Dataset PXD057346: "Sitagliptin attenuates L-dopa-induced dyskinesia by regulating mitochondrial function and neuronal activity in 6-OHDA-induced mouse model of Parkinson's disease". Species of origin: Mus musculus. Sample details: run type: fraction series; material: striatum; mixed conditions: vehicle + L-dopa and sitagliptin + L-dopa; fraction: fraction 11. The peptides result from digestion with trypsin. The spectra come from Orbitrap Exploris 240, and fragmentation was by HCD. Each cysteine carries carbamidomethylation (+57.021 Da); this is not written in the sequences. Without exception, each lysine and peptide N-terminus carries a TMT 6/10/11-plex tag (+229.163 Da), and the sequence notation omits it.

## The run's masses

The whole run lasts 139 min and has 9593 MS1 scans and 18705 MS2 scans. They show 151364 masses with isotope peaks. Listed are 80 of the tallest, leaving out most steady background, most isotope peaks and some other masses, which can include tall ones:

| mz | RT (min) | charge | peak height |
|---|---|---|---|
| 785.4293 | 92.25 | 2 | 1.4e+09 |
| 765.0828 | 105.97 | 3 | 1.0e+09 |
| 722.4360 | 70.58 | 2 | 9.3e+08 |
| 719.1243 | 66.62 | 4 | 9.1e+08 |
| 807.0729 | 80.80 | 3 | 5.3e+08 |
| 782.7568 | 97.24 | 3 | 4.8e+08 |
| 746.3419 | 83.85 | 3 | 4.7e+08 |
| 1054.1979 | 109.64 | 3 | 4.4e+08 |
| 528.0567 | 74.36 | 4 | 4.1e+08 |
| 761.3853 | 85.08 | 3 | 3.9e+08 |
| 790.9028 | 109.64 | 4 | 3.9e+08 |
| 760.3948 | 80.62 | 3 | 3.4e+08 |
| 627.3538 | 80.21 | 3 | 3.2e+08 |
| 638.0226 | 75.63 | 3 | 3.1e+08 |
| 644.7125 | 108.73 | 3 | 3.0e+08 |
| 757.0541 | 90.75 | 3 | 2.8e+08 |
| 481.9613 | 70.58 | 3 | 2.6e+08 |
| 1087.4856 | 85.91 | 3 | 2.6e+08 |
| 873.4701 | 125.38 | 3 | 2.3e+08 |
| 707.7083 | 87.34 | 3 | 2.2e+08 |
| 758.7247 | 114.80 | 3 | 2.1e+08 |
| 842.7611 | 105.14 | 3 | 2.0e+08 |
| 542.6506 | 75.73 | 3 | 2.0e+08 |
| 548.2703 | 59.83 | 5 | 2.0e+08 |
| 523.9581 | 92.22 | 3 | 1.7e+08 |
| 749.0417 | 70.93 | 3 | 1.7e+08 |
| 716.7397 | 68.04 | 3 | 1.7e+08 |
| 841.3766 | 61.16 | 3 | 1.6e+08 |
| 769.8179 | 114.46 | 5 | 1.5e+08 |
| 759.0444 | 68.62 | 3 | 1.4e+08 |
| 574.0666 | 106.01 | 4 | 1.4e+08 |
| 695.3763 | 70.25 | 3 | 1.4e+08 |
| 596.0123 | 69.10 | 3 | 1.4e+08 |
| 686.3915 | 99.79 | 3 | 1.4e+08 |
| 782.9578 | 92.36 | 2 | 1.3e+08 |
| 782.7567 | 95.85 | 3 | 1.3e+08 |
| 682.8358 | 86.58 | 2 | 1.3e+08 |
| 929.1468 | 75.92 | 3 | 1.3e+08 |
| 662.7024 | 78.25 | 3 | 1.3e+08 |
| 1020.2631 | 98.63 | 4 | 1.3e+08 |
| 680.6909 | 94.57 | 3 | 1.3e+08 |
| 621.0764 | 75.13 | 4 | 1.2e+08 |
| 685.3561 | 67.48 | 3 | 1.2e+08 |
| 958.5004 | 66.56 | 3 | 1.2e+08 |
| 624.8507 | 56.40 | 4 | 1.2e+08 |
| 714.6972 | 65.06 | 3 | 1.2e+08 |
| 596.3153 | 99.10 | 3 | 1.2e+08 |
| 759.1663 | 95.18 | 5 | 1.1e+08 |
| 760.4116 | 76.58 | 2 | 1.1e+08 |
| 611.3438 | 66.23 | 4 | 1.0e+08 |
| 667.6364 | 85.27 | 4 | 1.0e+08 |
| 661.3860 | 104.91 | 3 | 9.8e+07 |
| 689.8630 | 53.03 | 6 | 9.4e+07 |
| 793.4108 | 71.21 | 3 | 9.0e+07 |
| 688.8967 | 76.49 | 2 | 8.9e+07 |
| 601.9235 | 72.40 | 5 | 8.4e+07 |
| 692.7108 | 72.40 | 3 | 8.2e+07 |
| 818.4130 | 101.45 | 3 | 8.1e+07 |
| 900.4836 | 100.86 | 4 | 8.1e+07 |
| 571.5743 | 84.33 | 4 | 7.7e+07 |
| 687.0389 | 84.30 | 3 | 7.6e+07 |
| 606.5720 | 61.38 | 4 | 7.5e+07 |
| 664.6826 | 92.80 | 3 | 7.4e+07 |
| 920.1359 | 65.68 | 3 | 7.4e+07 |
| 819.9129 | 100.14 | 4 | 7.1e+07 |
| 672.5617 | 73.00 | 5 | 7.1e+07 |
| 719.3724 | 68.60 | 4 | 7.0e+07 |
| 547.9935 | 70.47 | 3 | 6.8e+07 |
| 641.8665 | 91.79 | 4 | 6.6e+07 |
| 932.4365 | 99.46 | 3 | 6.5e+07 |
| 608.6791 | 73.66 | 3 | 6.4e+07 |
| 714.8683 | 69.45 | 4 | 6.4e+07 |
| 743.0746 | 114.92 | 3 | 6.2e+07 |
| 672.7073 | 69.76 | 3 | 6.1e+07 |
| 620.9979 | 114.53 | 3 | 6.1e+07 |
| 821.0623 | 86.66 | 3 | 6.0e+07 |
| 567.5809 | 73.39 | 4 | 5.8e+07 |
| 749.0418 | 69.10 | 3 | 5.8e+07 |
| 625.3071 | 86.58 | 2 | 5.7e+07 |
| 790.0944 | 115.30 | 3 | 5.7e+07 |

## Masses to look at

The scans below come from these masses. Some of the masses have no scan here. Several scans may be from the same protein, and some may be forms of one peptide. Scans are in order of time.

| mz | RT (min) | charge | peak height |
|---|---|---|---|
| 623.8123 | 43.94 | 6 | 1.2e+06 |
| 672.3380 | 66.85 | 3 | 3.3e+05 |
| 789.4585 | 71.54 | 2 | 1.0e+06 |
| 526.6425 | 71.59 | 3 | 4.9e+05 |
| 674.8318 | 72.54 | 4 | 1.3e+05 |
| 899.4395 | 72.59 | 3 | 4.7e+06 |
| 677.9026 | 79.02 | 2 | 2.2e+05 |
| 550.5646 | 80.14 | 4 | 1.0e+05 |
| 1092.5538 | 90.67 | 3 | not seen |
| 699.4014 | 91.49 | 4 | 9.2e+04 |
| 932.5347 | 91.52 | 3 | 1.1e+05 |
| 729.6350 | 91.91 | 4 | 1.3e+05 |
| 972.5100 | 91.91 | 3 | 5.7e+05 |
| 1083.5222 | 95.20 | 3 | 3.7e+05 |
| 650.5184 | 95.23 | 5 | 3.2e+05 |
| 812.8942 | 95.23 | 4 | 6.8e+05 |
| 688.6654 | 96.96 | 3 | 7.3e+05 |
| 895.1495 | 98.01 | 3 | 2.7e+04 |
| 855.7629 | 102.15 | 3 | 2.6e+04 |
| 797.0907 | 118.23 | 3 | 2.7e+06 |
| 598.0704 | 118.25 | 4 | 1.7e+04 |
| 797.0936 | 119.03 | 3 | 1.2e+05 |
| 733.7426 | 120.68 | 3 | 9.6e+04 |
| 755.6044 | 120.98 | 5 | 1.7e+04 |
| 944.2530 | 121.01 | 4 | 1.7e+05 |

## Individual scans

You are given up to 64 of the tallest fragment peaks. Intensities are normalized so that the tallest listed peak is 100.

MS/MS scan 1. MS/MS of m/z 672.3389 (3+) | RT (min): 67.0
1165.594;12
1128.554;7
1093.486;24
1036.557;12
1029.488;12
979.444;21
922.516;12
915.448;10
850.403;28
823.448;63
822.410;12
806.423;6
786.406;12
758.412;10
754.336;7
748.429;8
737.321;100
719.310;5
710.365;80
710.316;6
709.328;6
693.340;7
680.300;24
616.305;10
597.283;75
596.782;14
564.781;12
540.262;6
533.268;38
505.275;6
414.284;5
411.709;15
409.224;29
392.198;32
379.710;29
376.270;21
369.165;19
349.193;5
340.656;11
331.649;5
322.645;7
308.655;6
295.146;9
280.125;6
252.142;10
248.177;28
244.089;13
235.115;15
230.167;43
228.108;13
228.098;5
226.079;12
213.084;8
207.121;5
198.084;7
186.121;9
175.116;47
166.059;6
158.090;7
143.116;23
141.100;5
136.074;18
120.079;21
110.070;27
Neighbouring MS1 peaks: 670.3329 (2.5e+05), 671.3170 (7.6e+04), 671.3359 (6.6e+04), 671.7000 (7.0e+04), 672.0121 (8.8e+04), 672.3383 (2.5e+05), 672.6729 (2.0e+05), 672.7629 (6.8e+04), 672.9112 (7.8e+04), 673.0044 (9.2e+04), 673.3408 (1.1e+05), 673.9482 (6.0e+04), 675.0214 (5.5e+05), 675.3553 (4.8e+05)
Peptide: SSEM[Oxidation]GIENVILGMPHR (99%)
From: 2-oxoglutarate dehydrogenase-like, mitochondrial (Ogdhl, E9Q7L0)
Fragment assignments: Imm-H (110.070), y1-NH3 (158.090), y1 (175.116), int. PH-CO (207.121), int. EN-H2O (226.079), tag ion (230.167), int. PH (235.115), int. EN (244.089), y2-NH3 (295.146), y3-NH3 (392.198), y3 (409.224), a3 (505.275), b3 (533.268), y4 (540.262), y5 (597.283), b4-CH4SO (616.305), b4 (680.300), y6-NH3 (693.340), a5 (709.328), y6 (710.365), b5-H2O (719.310), b5 (737.321), b6-CH4SO (786.406), y7-NH3 (806.423), a6 (822.410), y7 (823.448), b6 (850.403), b7-CH4SO (915.448), y8 (922.516), b7 (979.444), b8-CH4SO (1029.488), y9 (1036.557), b8 (1093.486), b9-CH4SO (1128.554), y10 (1165.594)

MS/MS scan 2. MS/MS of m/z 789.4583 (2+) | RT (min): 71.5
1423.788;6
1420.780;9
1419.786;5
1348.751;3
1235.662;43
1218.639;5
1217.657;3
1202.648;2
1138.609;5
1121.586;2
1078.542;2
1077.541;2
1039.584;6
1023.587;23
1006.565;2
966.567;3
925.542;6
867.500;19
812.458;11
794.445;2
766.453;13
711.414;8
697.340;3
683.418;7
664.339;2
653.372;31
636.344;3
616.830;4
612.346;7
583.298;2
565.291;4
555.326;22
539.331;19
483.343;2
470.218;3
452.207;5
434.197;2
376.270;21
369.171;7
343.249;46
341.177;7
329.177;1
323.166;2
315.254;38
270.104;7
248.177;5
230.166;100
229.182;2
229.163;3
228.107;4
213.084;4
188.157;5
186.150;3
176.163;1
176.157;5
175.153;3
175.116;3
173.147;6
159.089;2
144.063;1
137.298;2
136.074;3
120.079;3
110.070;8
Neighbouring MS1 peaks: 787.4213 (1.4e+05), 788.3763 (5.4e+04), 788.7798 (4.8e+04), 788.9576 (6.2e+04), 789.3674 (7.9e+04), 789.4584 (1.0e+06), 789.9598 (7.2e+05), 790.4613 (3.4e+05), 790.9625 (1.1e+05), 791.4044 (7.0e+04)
Peptide: LPDGVTINYK (99%)
From: Integrin beta-1 (Itgb1, P09055)
Fragment assignments: Imm-Y (136.074), int. PD (213.084), tag ion (230.166), int. PDG (270.104), a1 (315.254), int. TIN (329.177), b1 (343.249), int. PDGV (369.171), y1 (376.270), int. PDGVT (470.218), y2 (539.331), b3 (555.326), int. PDGVTI (583.298), b4 (612.346), y3-NH3 (636.344), y3 (653.372), a5 (683.418), b5 (711.414), y4 (766.453), b6-H2O (794.445), b6 (812.458), y5 (867.500), b7 (925.542), y6 (966.567), y7-NH3 (1006.565), y7 (1023.587), b8 (1039.584), y8-NH3 (1121.586), y8 (1138.609), b9 (1202.648), y9-H2O (1217.657), y9-NH3 (1218.639), y9 (1235.662)

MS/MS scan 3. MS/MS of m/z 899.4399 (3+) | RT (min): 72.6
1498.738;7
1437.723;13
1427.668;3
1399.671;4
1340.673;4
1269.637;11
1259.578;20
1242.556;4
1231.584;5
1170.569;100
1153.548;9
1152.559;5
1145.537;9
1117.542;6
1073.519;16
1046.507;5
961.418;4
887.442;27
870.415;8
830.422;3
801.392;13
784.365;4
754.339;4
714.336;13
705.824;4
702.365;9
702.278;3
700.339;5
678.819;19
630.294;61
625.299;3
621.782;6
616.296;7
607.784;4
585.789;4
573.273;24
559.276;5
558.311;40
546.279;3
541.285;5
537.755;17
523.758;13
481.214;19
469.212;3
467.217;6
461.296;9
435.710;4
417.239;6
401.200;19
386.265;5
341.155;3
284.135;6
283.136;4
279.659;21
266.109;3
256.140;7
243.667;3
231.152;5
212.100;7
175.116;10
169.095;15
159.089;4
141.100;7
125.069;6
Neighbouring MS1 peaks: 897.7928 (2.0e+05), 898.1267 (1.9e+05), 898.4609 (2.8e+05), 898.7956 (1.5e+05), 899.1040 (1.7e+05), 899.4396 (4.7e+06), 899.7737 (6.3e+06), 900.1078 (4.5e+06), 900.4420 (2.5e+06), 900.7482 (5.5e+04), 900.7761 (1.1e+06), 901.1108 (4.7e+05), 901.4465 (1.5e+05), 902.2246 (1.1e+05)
Peptide: RGN[Deamidated]AGDCLANPAVPWGQGVEIER (98%)
From: Glutamate receptor 2 (Gria2, P23819)
Fragment assignments: int. PA-CO (141.100), Imm-W (159.089), int. PA (169.095), y1 (175.116), int. NP (212.100), int. PW-CO (256.140), b3++ (279.659), int. ANP (283.136), int. PW (284.135), int. PWG (341.155), b1 (386.265), b6++ (401.200), y3 (417.239), y8-NH3++ (435.710), int. PWGQ (469.212), b7++ (481.214), b8++ (537.755), b3-NH3 (541.285), y4 (546.279), b3 (558.311), b9++ (573.273), y10++ (585.789), b10-NH3++ (621.782), int. PWGQGV (625.299), b10++ (630.294), b11++ (678.819), y6 (702.365), b12-NH3++ (705.824), b12++ (714.336), b6-NH3 (784.365), b6 (801.392), y7 (830.422), y8-NH3 (870.415), y8 (887.442), b7 (961.418), y9 (1073.519), a9 (1117.542), b9 (1145.537), y10-H2O (1152.559), y10-NH3 (1153.548), y10 (1170.569), a10 (1231.584), b10-NH3 (1242.556), b10 (1259.578), y11 (1269.637), y12 (1340.673), a12 (1399.671), b12 (1427.668), y13 (1437.723)

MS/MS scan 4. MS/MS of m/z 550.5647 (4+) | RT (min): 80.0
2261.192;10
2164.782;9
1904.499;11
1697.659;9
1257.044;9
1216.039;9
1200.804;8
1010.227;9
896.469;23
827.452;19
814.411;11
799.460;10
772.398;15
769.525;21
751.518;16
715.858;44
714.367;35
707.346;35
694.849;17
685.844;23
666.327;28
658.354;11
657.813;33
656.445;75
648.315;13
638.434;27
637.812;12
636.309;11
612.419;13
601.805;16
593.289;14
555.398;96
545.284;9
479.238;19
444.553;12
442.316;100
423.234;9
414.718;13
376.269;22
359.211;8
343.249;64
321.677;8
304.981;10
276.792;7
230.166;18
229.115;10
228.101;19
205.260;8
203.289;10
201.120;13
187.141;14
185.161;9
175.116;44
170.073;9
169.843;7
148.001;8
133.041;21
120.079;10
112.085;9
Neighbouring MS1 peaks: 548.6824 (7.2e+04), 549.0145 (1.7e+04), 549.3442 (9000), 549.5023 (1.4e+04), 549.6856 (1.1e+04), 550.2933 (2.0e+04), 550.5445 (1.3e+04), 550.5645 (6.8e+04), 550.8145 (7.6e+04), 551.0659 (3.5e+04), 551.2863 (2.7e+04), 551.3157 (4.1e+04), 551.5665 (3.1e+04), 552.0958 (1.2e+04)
Peptide: IVITIVEEVETRRQER (99%)
From: Plectin (Plec, Q9QXS1)
Fragment assignments: Imm-R-NH3 (112.085), y1 (175.116), int. VE-CO (201.120), int. VE (229.115), tag ion (230.166), b1 (343.249), y6-NH3++ (414.718), y6++ (423.234), b2 (442.316), y10+++ (444.553), y7-NH3++ (479.238), b3 (555.398), y9-NH3++ (593.289), y9++ (601.805), b4-H2O (638.434), b4 (656.445), y10-NH3++ (657.813), y10++ (666.327), y11-NH3++ (707.346), y11++ (715.858), b5-H2O (751.518), b5 (769.525), y12++ (772.398), y13-NH3++ (814.411), y6-H2O (827.452)

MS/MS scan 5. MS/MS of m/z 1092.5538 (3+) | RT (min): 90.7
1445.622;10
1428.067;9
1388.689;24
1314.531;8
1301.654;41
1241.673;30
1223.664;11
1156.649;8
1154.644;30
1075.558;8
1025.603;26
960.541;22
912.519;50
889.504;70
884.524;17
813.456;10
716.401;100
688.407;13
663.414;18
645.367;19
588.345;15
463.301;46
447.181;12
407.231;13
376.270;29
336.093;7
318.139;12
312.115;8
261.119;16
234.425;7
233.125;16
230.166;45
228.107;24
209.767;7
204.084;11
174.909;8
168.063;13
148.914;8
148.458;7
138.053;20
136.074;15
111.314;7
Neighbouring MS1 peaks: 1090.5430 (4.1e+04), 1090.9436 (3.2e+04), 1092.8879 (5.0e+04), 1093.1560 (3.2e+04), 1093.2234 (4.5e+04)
Peptide: SLGTGAPVIESPYGESISPEDAPESISK (99%)
From: Cleavage stimulation factor subunit 2 (Cstf2, Q8BIQ5)
Fragment assignments: Imm-Y (136.074), tag ion (230.166), int. PY-CO (233.125), int. PY (261.119), int. PYG (318.139), y1 (376.270), int. PYGE (447.181), y2 (463.301), b4 (588.345), b5 (645.367), y4 (663.414), a6 (688.407), b6 (716.401), b7 (813.456), a8 (884.524), y6 (889.504), b8 (912.519), y7 (960.541), b9 (1025.603), y8 (1075.558), b10 (1154.644), b11-H2O (1223.664), b11 (1241.673), y10 (1301.654), y11 (1388.689)

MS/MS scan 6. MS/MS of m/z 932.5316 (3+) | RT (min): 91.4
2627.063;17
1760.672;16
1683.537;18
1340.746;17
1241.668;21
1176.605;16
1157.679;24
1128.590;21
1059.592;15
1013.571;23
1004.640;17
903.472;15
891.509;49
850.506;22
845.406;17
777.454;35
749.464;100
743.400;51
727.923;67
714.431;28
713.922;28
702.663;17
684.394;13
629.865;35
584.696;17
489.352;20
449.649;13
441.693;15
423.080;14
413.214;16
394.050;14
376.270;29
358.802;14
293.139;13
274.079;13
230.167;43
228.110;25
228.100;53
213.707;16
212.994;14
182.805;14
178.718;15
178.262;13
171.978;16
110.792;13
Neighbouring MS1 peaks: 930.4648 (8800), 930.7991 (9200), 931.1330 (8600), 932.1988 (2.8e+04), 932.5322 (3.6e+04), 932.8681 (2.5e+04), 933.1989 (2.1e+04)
Peptide: GEVLDGKTPVVIDYTPYLK isolated at M+1 (99%)
From: RUN domain-containing protein 3A (Rundc3a, O08576)
Fragment assignments: tag ion (230.167), y1 (376.270), y2 (489.352), b8++ (629.865), b10++ (727.923), b5 (743.400), y4 (749.464), b11++ (777.454), y5 (850.506), b13++ (891.509), y6 (1013.571), y7 (1128.590), b7 (1157.679), y8 (1241.668), y9 (1340.746)

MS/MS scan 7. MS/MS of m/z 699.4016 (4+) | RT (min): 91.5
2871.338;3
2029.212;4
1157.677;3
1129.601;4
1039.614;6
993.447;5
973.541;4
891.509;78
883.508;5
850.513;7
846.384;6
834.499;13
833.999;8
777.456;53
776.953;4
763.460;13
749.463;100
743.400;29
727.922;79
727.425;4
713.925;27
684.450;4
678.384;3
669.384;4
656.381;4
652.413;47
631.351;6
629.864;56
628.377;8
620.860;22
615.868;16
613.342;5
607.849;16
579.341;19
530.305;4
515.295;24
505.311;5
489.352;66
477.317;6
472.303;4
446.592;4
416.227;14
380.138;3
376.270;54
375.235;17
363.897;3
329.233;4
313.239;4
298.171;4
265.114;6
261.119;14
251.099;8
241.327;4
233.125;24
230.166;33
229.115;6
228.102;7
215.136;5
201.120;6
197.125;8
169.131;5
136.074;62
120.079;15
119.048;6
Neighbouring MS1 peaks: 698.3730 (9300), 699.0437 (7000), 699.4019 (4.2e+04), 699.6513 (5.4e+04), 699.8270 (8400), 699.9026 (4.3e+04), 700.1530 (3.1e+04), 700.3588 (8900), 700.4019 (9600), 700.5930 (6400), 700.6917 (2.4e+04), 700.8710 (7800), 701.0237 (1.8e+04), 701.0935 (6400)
Peptide: GEVLDGKTPVVIDYTPYLK (99%)
From: RUN domain-containing protein 3A (Rundc3a, O08576)
Fragment assignments: Imm-Y (136.074), int. PV-CO (169.131), int. PV (197.125), int. EV-CO (201.120), int. EV (229.115), tag ion (230.166), int. PY-CO (233.125), int. PY (261.119), int. YT (265.114), int. TPV (298.171), y4++ (375.235), y1 (376.270), int. DYT (380.138), b2 (416.227), y2 (489.352), b3 (515.295), int. DGK (530.305), b7++ (579.341), b8-H2O++ (620.860), b4 (628.377), b8++ (629.864), int. DGKT (631.351), y3 (652.413), b9-H2O++ (669.384), b9++ (678.384), b10++ (727.922), b5 (743.400), y4 (749.463), b11++ (777.456), b12++ (833.999), b12++ M+1 (834.499), y5 (850.513), b13++ (891.509), b7 (1157.677)

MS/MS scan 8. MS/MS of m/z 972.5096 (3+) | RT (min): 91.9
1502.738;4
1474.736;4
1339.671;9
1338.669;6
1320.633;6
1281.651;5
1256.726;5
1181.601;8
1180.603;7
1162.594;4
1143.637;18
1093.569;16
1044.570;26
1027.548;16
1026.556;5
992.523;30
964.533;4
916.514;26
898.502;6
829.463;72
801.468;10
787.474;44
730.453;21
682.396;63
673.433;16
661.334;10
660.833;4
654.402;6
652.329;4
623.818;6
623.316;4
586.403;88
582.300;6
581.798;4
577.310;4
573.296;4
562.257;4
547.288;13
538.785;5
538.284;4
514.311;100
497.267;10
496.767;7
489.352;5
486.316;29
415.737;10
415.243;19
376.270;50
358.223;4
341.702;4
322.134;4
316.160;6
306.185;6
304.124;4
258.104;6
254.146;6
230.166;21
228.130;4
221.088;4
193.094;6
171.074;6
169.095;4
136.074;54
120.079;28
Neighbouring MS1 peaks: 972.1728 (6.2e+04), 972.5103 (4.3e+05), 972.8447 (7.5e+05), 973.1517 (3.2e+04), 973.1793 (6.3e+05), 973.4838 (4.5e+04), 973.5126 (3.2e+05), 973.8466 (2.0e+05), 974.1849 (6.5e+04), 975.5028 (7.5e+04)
Peptide: GAGVPAFYTSTGYGTLVQEGGSPIK (99%)
From: Succinyl-CoA:3-ketoacid coenzyme A transferase 1, mitochondrial (Oxct1, Q9D0K2)
Fragment assignments: Imm-F (120.079), Imm-Y (136.074), int. PA (169.095), int. GY-CO (193.094), int. GY (221.088), int. VQ (228.130), tag ion (230.166), int. GVP (254.146), int. QE (258.104), int. TGY-H2O (304.124), int. PAF (316.160), int. TGY (322.134), b2 (358.223), y1 (376.270), b3 (415.243), a4 (486.316), y2 (489.352), b4 (514.311), y3 (586.403), a6 (654.402), y4 (673.433), b6 (682.396), y5 (730.453), y6 (787.474), a7 (801.468), b7 (829.463), y7-H2O (898.502), y7 (916.514), a8 (964.533), b8 (992.523), y8-H2O (1026.556), y8-NH3 (1027.548), y8 (1044.570), b9 (1093.569), y9 (1143.637), b10-H2O (1162.594), b10 (1180.603), b10 M+1 (1181.601), y10 (1256.726), b11 (1281.651), b12 (1338.669), b12 M+1 (1339.671)

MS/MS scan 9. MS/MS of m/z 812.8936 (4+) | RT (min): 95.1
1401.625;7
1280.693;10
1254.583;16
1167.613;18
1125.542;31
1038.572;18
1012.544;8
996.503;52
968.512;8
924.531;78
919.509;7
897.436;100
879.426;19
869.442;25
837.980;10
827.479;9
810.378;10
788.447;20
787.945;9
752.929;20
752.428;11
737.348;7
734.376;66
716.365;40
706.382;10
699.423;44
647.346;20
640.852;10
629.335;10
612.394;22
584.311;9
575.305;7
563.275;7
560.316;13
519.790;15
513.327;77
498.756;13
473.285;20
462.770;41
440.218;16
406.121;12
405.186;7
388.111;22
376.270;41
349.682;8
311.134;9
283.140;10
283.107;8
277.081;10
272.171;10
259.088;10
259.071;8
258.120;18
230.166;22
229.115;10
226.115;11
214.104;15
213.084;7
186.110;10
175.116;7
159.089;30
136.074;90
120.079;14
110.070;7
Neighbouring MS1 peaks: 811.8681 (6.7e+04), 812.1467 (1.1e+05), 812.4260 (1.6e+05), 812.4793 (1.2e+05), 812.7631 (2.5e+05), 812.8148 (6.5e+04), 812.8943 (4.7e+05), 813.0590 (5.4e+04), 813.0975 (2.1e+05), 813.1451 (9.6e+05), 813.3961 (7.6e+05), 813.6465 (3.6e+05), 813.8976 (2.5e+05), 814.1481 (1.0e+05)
Peptide: SGVSSSYVEEM[Oxidation]YFAWLENPQSVHK (99%)
From: 2-oxoglutarate dehydrogenase-like, mitochondrial (Ogdhl, E9Q7L0)
Fragment assignments: Imm-H (110.070), Imm-F (120.079), Imm-Y (136.074), Imm-W (159.089), int. PQ (226.115), int. VE (229.115), tag ion (230.166), int. AW (258.120), int. EM[Oxidation]-H2O (259.071), int. EE (259.088), int. EM[Oxidation] (277.081), int. YF-CO (283.140), int. YF (311.134), y1 (376.270), int. EEM[Oxidation]-H2O (388.111), int. FAW (405.186), int. EEM[Oxidation] (406.121), y6++ (462.770), b3 (473.285), y2 (513.327), y7++ (519.790), b4 (560.316), y8-H2O++ (575.305), y8++ (584.311), y3 (612.394), b5-H2O (629.335), y9++ (640.852), b5 (647.346), y4 (699.423), a6 (706.382), b6-H2O (716.365), b6 (734.376), y5 (827.479), a7 (869.442), b7-H2O (879.426), b7 (897.436), y6 (924.531), a8 (968.512), b8 (996.503), y7 (1038.572), b9 (1125.542), y8 (1167.613), b10 (1254.583), y9 (1280.693), b11 (1401.625)

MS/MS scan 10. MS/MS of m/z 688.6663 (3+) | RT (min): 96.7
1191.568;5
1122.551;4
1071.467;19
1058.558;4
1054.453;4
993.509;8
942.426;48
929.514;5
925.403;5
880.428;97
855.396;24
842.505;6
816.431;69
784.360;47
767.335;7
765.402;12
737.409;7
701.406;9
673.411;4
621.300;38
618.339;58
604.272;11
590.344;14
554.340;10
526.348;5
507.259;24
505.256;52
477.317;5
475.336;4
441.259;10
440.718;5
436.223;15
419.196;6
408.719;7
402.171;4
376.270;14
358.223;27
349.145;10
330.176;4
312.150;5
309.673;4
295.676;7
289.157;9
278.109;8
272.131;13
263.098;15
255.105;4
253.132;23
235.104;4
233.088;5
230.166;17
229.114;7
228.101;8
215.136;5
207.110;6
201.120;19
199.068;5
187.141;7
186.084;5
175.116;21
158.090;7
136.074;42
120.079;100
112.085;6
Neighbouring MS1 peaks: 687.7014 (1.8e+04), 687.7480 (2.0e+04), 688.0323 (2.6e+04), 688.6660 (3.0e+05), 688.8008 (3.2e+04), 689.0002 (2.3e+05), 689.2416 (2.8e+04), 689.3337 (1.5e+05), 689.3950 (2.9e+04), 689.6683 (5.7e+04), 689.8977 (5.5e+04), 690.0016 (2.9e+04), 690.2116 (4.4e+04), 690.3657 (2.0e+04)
Peptide: QM[Oxidation]LFDLESAYNAFNR (99%)
From: Vacuolar protein sorting-associated protein 28 homolog (Vps28, Q9D1C8)
Fragment assignments: Imm-R-NH3 (112.085), Imm-F (120.079), Imm-Y (136.074), y1-NH3 (158.090), y1 (175.116), int. NA (186.084), int. DL-CO (201.120), int. AY-CO (207.110), int. DL (229.114), tag ion (230.166), int. AY (235.104), int. FD (263.098), y2-NH3 (272.131), int. YN (278.109), y2 (289.157), int. AYN (349.145), b1 (358.223), y3-NH3 (419.196), y3 (436.223), b2-CH4SO (441.259), b2 (505.256), y4 (507.259), b3-CH4SO (554.340), a3 (590.344), y5-NH3 (604.272), b3 (618.339), y5 (621.300), b4-CH4SO (701.406), a4 (737.409), b4 (765.402), y6-NH3 (767.335), y6 (784.360), b5-CH4SO (816.431), y7 (855.396), b5 (880.428), y8-NH3 (925.403), b6-CH4SO (929.514), y8 (942.426), b6 (993.509), b7-CH4SO (1058.558), y9 (1071.467), b7 (1122.551), b8-H2O (1191.568)

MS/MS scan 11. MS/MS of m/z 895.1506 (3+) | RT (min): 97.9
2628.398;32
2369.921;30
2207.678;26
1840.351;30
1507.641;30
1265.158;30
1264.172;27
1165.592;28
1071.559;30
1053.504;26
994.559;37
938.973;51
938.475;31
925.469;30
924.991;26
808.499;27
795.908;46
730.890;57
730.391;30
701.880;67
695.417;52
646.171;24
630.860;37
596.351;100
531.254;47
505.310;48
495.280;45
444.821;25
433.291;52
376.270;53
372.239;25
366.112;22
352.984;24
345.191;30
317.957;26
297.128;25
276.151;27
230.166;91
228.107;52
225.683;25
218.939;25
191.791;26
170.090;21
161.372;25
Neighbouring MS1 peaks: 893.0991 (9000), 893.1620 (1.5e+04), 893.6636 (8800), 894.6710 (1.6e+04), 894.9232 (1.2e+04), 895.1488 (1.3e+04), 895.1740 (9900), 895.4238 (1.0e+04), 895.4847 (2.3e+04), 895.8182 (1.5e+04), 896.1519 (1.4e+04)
Peptide: DADTKIWNGMVGELVYGK (99%)
From: Glutamate receptor 2 (Gria2, P23819) (or a close relative)
Fragment assignments: tag ion (230.166), b1 (345.191), y1 (376.270), y2 (433.291), b5++ (495.280), b3 (531.254), y3 (596.351), y4 (695.417), b8++ (701.880), b9++ (730.391), b10++ (795.908), y5 (808.499), b13++ (938.475), b13++ M+1 (938.973), y7 (994.559)

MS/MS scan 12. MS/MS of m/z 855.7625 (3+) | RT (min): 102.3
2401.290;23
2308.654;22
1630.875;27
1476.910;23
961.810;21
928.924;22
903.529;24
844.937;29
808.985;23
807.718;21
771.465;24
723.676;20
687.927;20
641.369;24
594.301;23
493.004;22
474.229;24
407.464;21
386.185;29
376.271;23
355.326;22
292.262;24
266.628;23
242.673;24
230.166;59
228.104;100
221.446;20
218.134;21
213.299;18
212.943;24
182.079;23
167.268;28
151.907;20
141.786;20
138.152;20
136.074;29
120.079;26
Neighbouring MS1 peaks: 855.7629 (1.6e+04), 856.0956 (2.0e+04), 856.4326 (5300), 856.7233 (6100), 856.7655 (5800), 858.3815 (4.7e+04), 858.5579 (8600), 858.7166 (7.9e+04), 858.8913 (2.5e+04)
Peptide: no reliable match

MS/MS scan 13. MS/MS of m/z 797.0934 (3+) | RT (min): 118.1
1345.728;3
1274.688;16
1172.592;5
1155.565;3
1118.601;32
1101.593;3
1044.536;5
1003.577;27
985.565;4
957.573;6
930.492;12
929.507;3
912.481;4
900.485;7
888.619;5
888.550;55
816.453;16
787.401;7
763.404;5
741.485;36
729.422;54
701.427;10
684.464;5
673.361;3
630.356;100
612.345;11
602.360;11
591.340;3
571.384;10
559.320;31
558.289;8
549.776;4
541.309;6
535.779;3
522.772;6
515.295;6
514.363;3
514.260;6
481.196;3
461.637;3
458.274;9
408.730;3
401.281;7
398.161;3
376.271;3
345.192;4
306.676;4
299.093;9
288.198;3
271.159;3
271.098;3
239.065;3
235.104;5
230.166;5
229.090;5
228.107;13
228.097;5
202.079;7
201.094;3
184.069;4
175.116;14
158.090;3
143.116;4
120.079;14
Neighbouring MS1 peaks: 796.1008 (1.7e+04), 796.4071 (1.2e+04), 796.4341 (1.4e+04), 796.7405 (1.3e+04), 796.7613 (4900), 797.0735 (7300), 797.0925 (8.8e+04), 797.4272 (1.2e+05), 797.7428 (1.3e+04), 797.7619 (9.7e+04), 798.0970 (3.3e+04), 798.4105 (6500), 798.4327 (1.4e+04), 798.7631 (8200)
Peptide: DLTAVSNNAGVDN[Deamidated]FGLGLLLR (99%)
From: Succinyl-CoA:3-ketoacid coenzyme A transferase 1, mitochondrial (Oxct1, Q9D0K2)
Fragment assignments: Imm-F (120.079), y1-NH3 (158.090), y1 (175.116), int. SN-H2O (184.069), int. NN-CO (201.094), int. SN (202.079), int. NN (229.090), tag ion (230.166), y2 (288.198), b1 (345.192), y3 (401.281), b2 (458.274), y4 (514.363), b3-H2O (541.309), b3 (559.320), y5 (571.384), a4 (602.360), b4-H2O (612.345), b4 (630.356), y13++ (673.361), y6 (684.464), a5 (701.427), b5 (729.422), y7 (741.485), y15++ (787.401), b6 (816.453), y8 (888.550), b7-H2O (912.481), b7 (930.492), y9 (1003.577), b8 (1044.536), y10 (1118.601), b10-NH3 (1155.565), b10 (1172.592), y12 (1274.688), y13 (1345.728)

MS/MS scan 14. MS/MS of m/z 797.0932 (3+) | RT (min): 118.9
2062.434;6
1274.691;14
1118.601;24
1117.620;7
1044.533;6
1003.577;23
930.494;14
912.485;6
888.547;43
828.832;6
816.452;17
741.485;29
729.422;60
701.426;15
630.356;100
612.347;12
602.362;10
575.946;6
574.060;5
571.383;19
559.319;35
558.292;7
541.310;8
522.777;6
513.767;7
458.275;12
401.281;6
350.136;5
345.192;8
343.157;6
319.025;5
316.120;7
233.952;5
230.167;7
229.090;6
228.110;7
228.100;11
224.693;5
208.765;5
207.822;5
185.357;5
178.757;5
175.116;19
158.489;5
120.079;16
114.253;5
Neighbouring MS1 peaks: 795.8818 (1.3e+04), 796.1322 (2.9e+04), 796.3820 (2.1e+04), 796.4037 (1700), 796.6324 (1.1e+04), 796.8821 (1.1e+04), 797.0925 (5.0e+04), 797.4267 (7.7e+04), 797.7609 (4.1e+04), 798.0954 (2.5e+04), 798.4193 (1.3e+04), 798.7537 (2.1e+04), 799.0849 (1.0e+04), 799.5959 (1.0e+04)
Same precursor as scan 13. The peaks in common include scan 13's y1, y3, y5, y7, y8, y9, y10 and y12.
Peptide: DLTAVSNNAGVDN[Deamidated]FGLGLLLR (99%)
From: Succinyl-CoA:3-ketoacid coenzyme A transferase 1, mitochondrial (Oxct1, Q9D0K2)
Fragment assignments: Imm-F (120.079), y1 (175.116), int. NN (229.090), tag ion (230.167), int. SNN (316.120), int. AGVD (343.157), b1 (345.192), y3 (401.281), b2 (458.275), b3-H2O (541.310), b3 (559.319), y5 (571.383), a4 (602.362), b4-H2O (612.347), b4 (630.356), a5 (701.426), b5 (729.422), y7 (741.485), b6 (816.452), y8 (888.547), b7-H2O (912.485), b7 (930.494), y9 (1003.577), b8 (1044.533), y10 (1118.601), y12 (1274.691)

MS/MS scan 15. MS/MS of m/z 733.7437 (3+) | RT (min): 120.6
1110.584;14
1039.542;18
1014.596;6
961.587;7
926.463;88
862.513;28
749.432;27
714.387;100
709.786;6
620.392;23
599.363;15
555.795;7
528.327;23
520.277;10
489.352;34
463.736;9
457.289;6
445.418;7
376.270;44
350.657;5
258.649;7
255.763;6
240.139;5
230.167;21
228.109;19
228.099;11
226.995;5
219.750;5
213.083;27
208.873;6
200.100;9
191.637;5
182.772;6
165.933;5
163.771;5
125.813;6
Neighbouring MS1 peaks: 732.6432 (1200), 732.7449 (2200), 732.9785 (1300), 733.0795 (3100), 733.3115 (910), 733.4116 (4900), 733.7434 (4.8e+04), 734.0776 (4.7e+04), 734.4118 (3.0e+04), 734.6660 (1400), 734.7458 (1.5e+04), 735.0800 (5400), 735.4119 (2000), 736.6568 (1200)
Peptide: NLAADPDLAQVLEMLK (99%)
From: N-sulfoglucosamine sulfohydrolase (Sgsh, Q9JHK6)
Fragment assignments: int. AQ (200.100), int. DP (213.083), tag ion (230.167), y1 (376.270), b2 (457.289), y2 (489.352), b3 (528.327), b4 (599.363), y3 (620.392), b5 (714.387), y4 (749.432), y5 (862.513), b7 (926.463), y6 (961.587), b8 (1039.542), b9 (1110.584)

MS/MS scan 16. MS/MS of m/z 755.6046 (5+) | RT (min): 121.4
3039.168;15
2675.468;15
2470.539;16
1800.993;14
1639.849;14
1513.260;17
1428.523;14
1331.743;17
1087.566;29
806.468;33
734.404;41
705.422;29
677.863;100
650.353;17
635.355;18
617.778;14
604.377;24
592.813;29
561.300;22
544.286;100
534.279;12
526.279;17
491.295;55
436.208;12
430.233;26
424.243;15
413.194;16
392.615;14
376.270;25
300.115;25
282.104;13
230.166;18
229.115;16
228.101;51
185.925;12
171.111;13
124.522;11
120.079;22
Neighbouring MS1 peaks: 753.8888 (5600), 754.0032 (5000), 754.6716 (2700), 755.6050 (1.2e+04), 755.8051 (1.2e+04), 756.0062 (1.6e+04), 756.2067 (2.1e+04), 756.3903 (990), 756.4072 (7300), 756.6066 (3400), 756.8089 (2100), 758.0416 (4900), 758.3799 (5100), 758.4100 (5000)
Peptide: GHHVAQLDPLGILDADLDSFVPSDLITTIDK (90%)
From: 2-oxoglutarate dehydrogenase-like, mitochondrial (Ogdhl, E9Q7L0)
Fragment assignments: Imm-F (120.079), int. VA (171.111), int. LD (229.115), tag ion (230.166), int. PSD-H2O (282.104), int. PSD (300.115), y1 (376.270), int. PSDL (413.194), b2 (424.243), b6++ (430.233), y2 (491.295), int. PSDLI (526.279), b8++ (544.286), b3 (561.300), b9++ (592.813), y3 (604.377), b11++ (677.863), y4 (705.422), b12++ (734.404), y5 (806.468), b8 (1087.566), y10 (1331.743)

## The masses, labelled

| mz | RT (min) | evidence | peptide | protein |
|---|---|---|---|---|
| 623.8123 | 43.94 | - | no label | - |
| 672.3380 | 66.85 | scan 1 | SSEM[Oxidation]GIENVILGMPHR | Ogdhl |
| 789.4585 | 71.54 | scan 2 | LPDGVTINYK | Itgb1 |
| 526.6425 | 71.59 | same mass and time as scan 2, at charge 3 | LPDGVTINYK | Itgb1 |
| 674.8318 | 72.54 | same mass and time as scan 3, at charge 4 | RGN[Deamidated]AGDCLANPAVPWGQGVEIER | Gria2 |
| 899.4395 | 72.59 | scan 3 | RGN[Deamidated]AGDCLANPAVPWGQGVEIER | Gria2 |
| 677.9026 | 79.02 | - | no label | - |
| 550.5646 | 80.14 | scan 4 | IVITIVEEVETRRQER | Plec |
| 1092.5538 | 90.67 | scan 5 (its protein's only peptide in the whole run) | SLGTGAPVIESPYGESISPEDAPESISK | Cstf2 (rests on one peptide) |
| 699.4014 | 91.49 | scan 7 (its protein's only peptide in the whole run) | GEVLDGKTPVVIDYTPYLK | Rundc3a (rests on one peptide) |
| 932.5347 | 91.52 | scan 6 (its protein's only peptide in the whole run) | GEVLDGKTPVVIDYTPYLK isolated at M+1 | Rundc3a (rests on one peptide) |
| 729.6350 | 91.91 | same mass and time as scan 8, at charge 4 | GAGVPAFYTSTGYGTLVQEGGSPIK | Oxct1 |
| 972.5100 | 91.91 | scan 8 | GAGVPAFYTSTGYGTLVQEGGSPIK | Oxct1 |
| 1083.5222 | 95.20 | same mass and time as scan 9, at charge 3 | SGVSSSYVEEM[Oxidation]YFAWLENPQSVHK | Ogdhl |
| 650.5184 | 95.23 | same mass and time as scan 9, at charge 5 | SGVSSSYVEEM[Oxidation]YFAWLENPQSVHK | Ogdhl |
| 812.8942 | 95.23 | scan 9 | SGVSSSYVEEM[Oxidation]YFAWLENPQSVHK | Ogdhl |
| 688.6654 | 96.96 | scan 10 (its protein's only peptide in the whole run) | QM[Oxidation]LFDLESAYNAFNR | Vps28 (rests on one peptide) |
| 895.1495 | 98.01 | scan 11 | DADTKIWNGMVGELVYGK | Gria2 (or a close relative) |
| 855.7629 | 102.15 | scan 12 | no label | - |
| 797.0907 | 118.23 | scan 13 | DLTAVSNNAGVDN[Deamidated]FGLGLLLR | Oxct1 |
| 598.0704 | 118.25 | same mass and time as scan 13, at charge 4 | DLTAVSNNAGVDN[Deamidated]FGLGLLLR | Oxct1 |
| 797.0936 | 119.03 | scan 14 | DLTAVSNNAGVDN[Deamidated]FGLGLLLR | Oxct1 |
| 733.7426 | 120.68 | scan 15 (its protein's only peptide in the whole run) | NLAADPDLAQVLEMLK | Sgsh (rests on one peptide) |
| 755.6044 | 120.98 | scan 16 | GHHVAQLDPLGILDADLDSFVPSDLITTIDK | Ogdhl |
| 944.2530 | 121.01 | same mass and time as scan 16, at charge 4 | GHHVAQLDPLGILDADLDSFVPSDLITTIDK | Ogdhl |

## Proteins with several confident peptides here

- Scans 1, 9 and 16: 3 peptides of 2-oxoglutarate dehydrogenase-like, mitochondrial (Ogdhl, E9Q7L0). These scans cover residues 45-68, 128-158 and 303-318 of its 1029 residues.
- Scans 3 and 11: 2 peptides of Glutamate receptor 2 (Gria2, P23819). These scans cover residues 324-346 and 475-492 of its 883 residues. 1 of the peptides could also come from a close relative.
- Scans 8, 13 and 14: 2 peptides of Succinyl-CoA:3-ketoacid coenzyme A transferase 1, mitochondrial (Oxct1, Q9D0K2). These scans cover residues 84-104 and 149-173 of its 520 residues.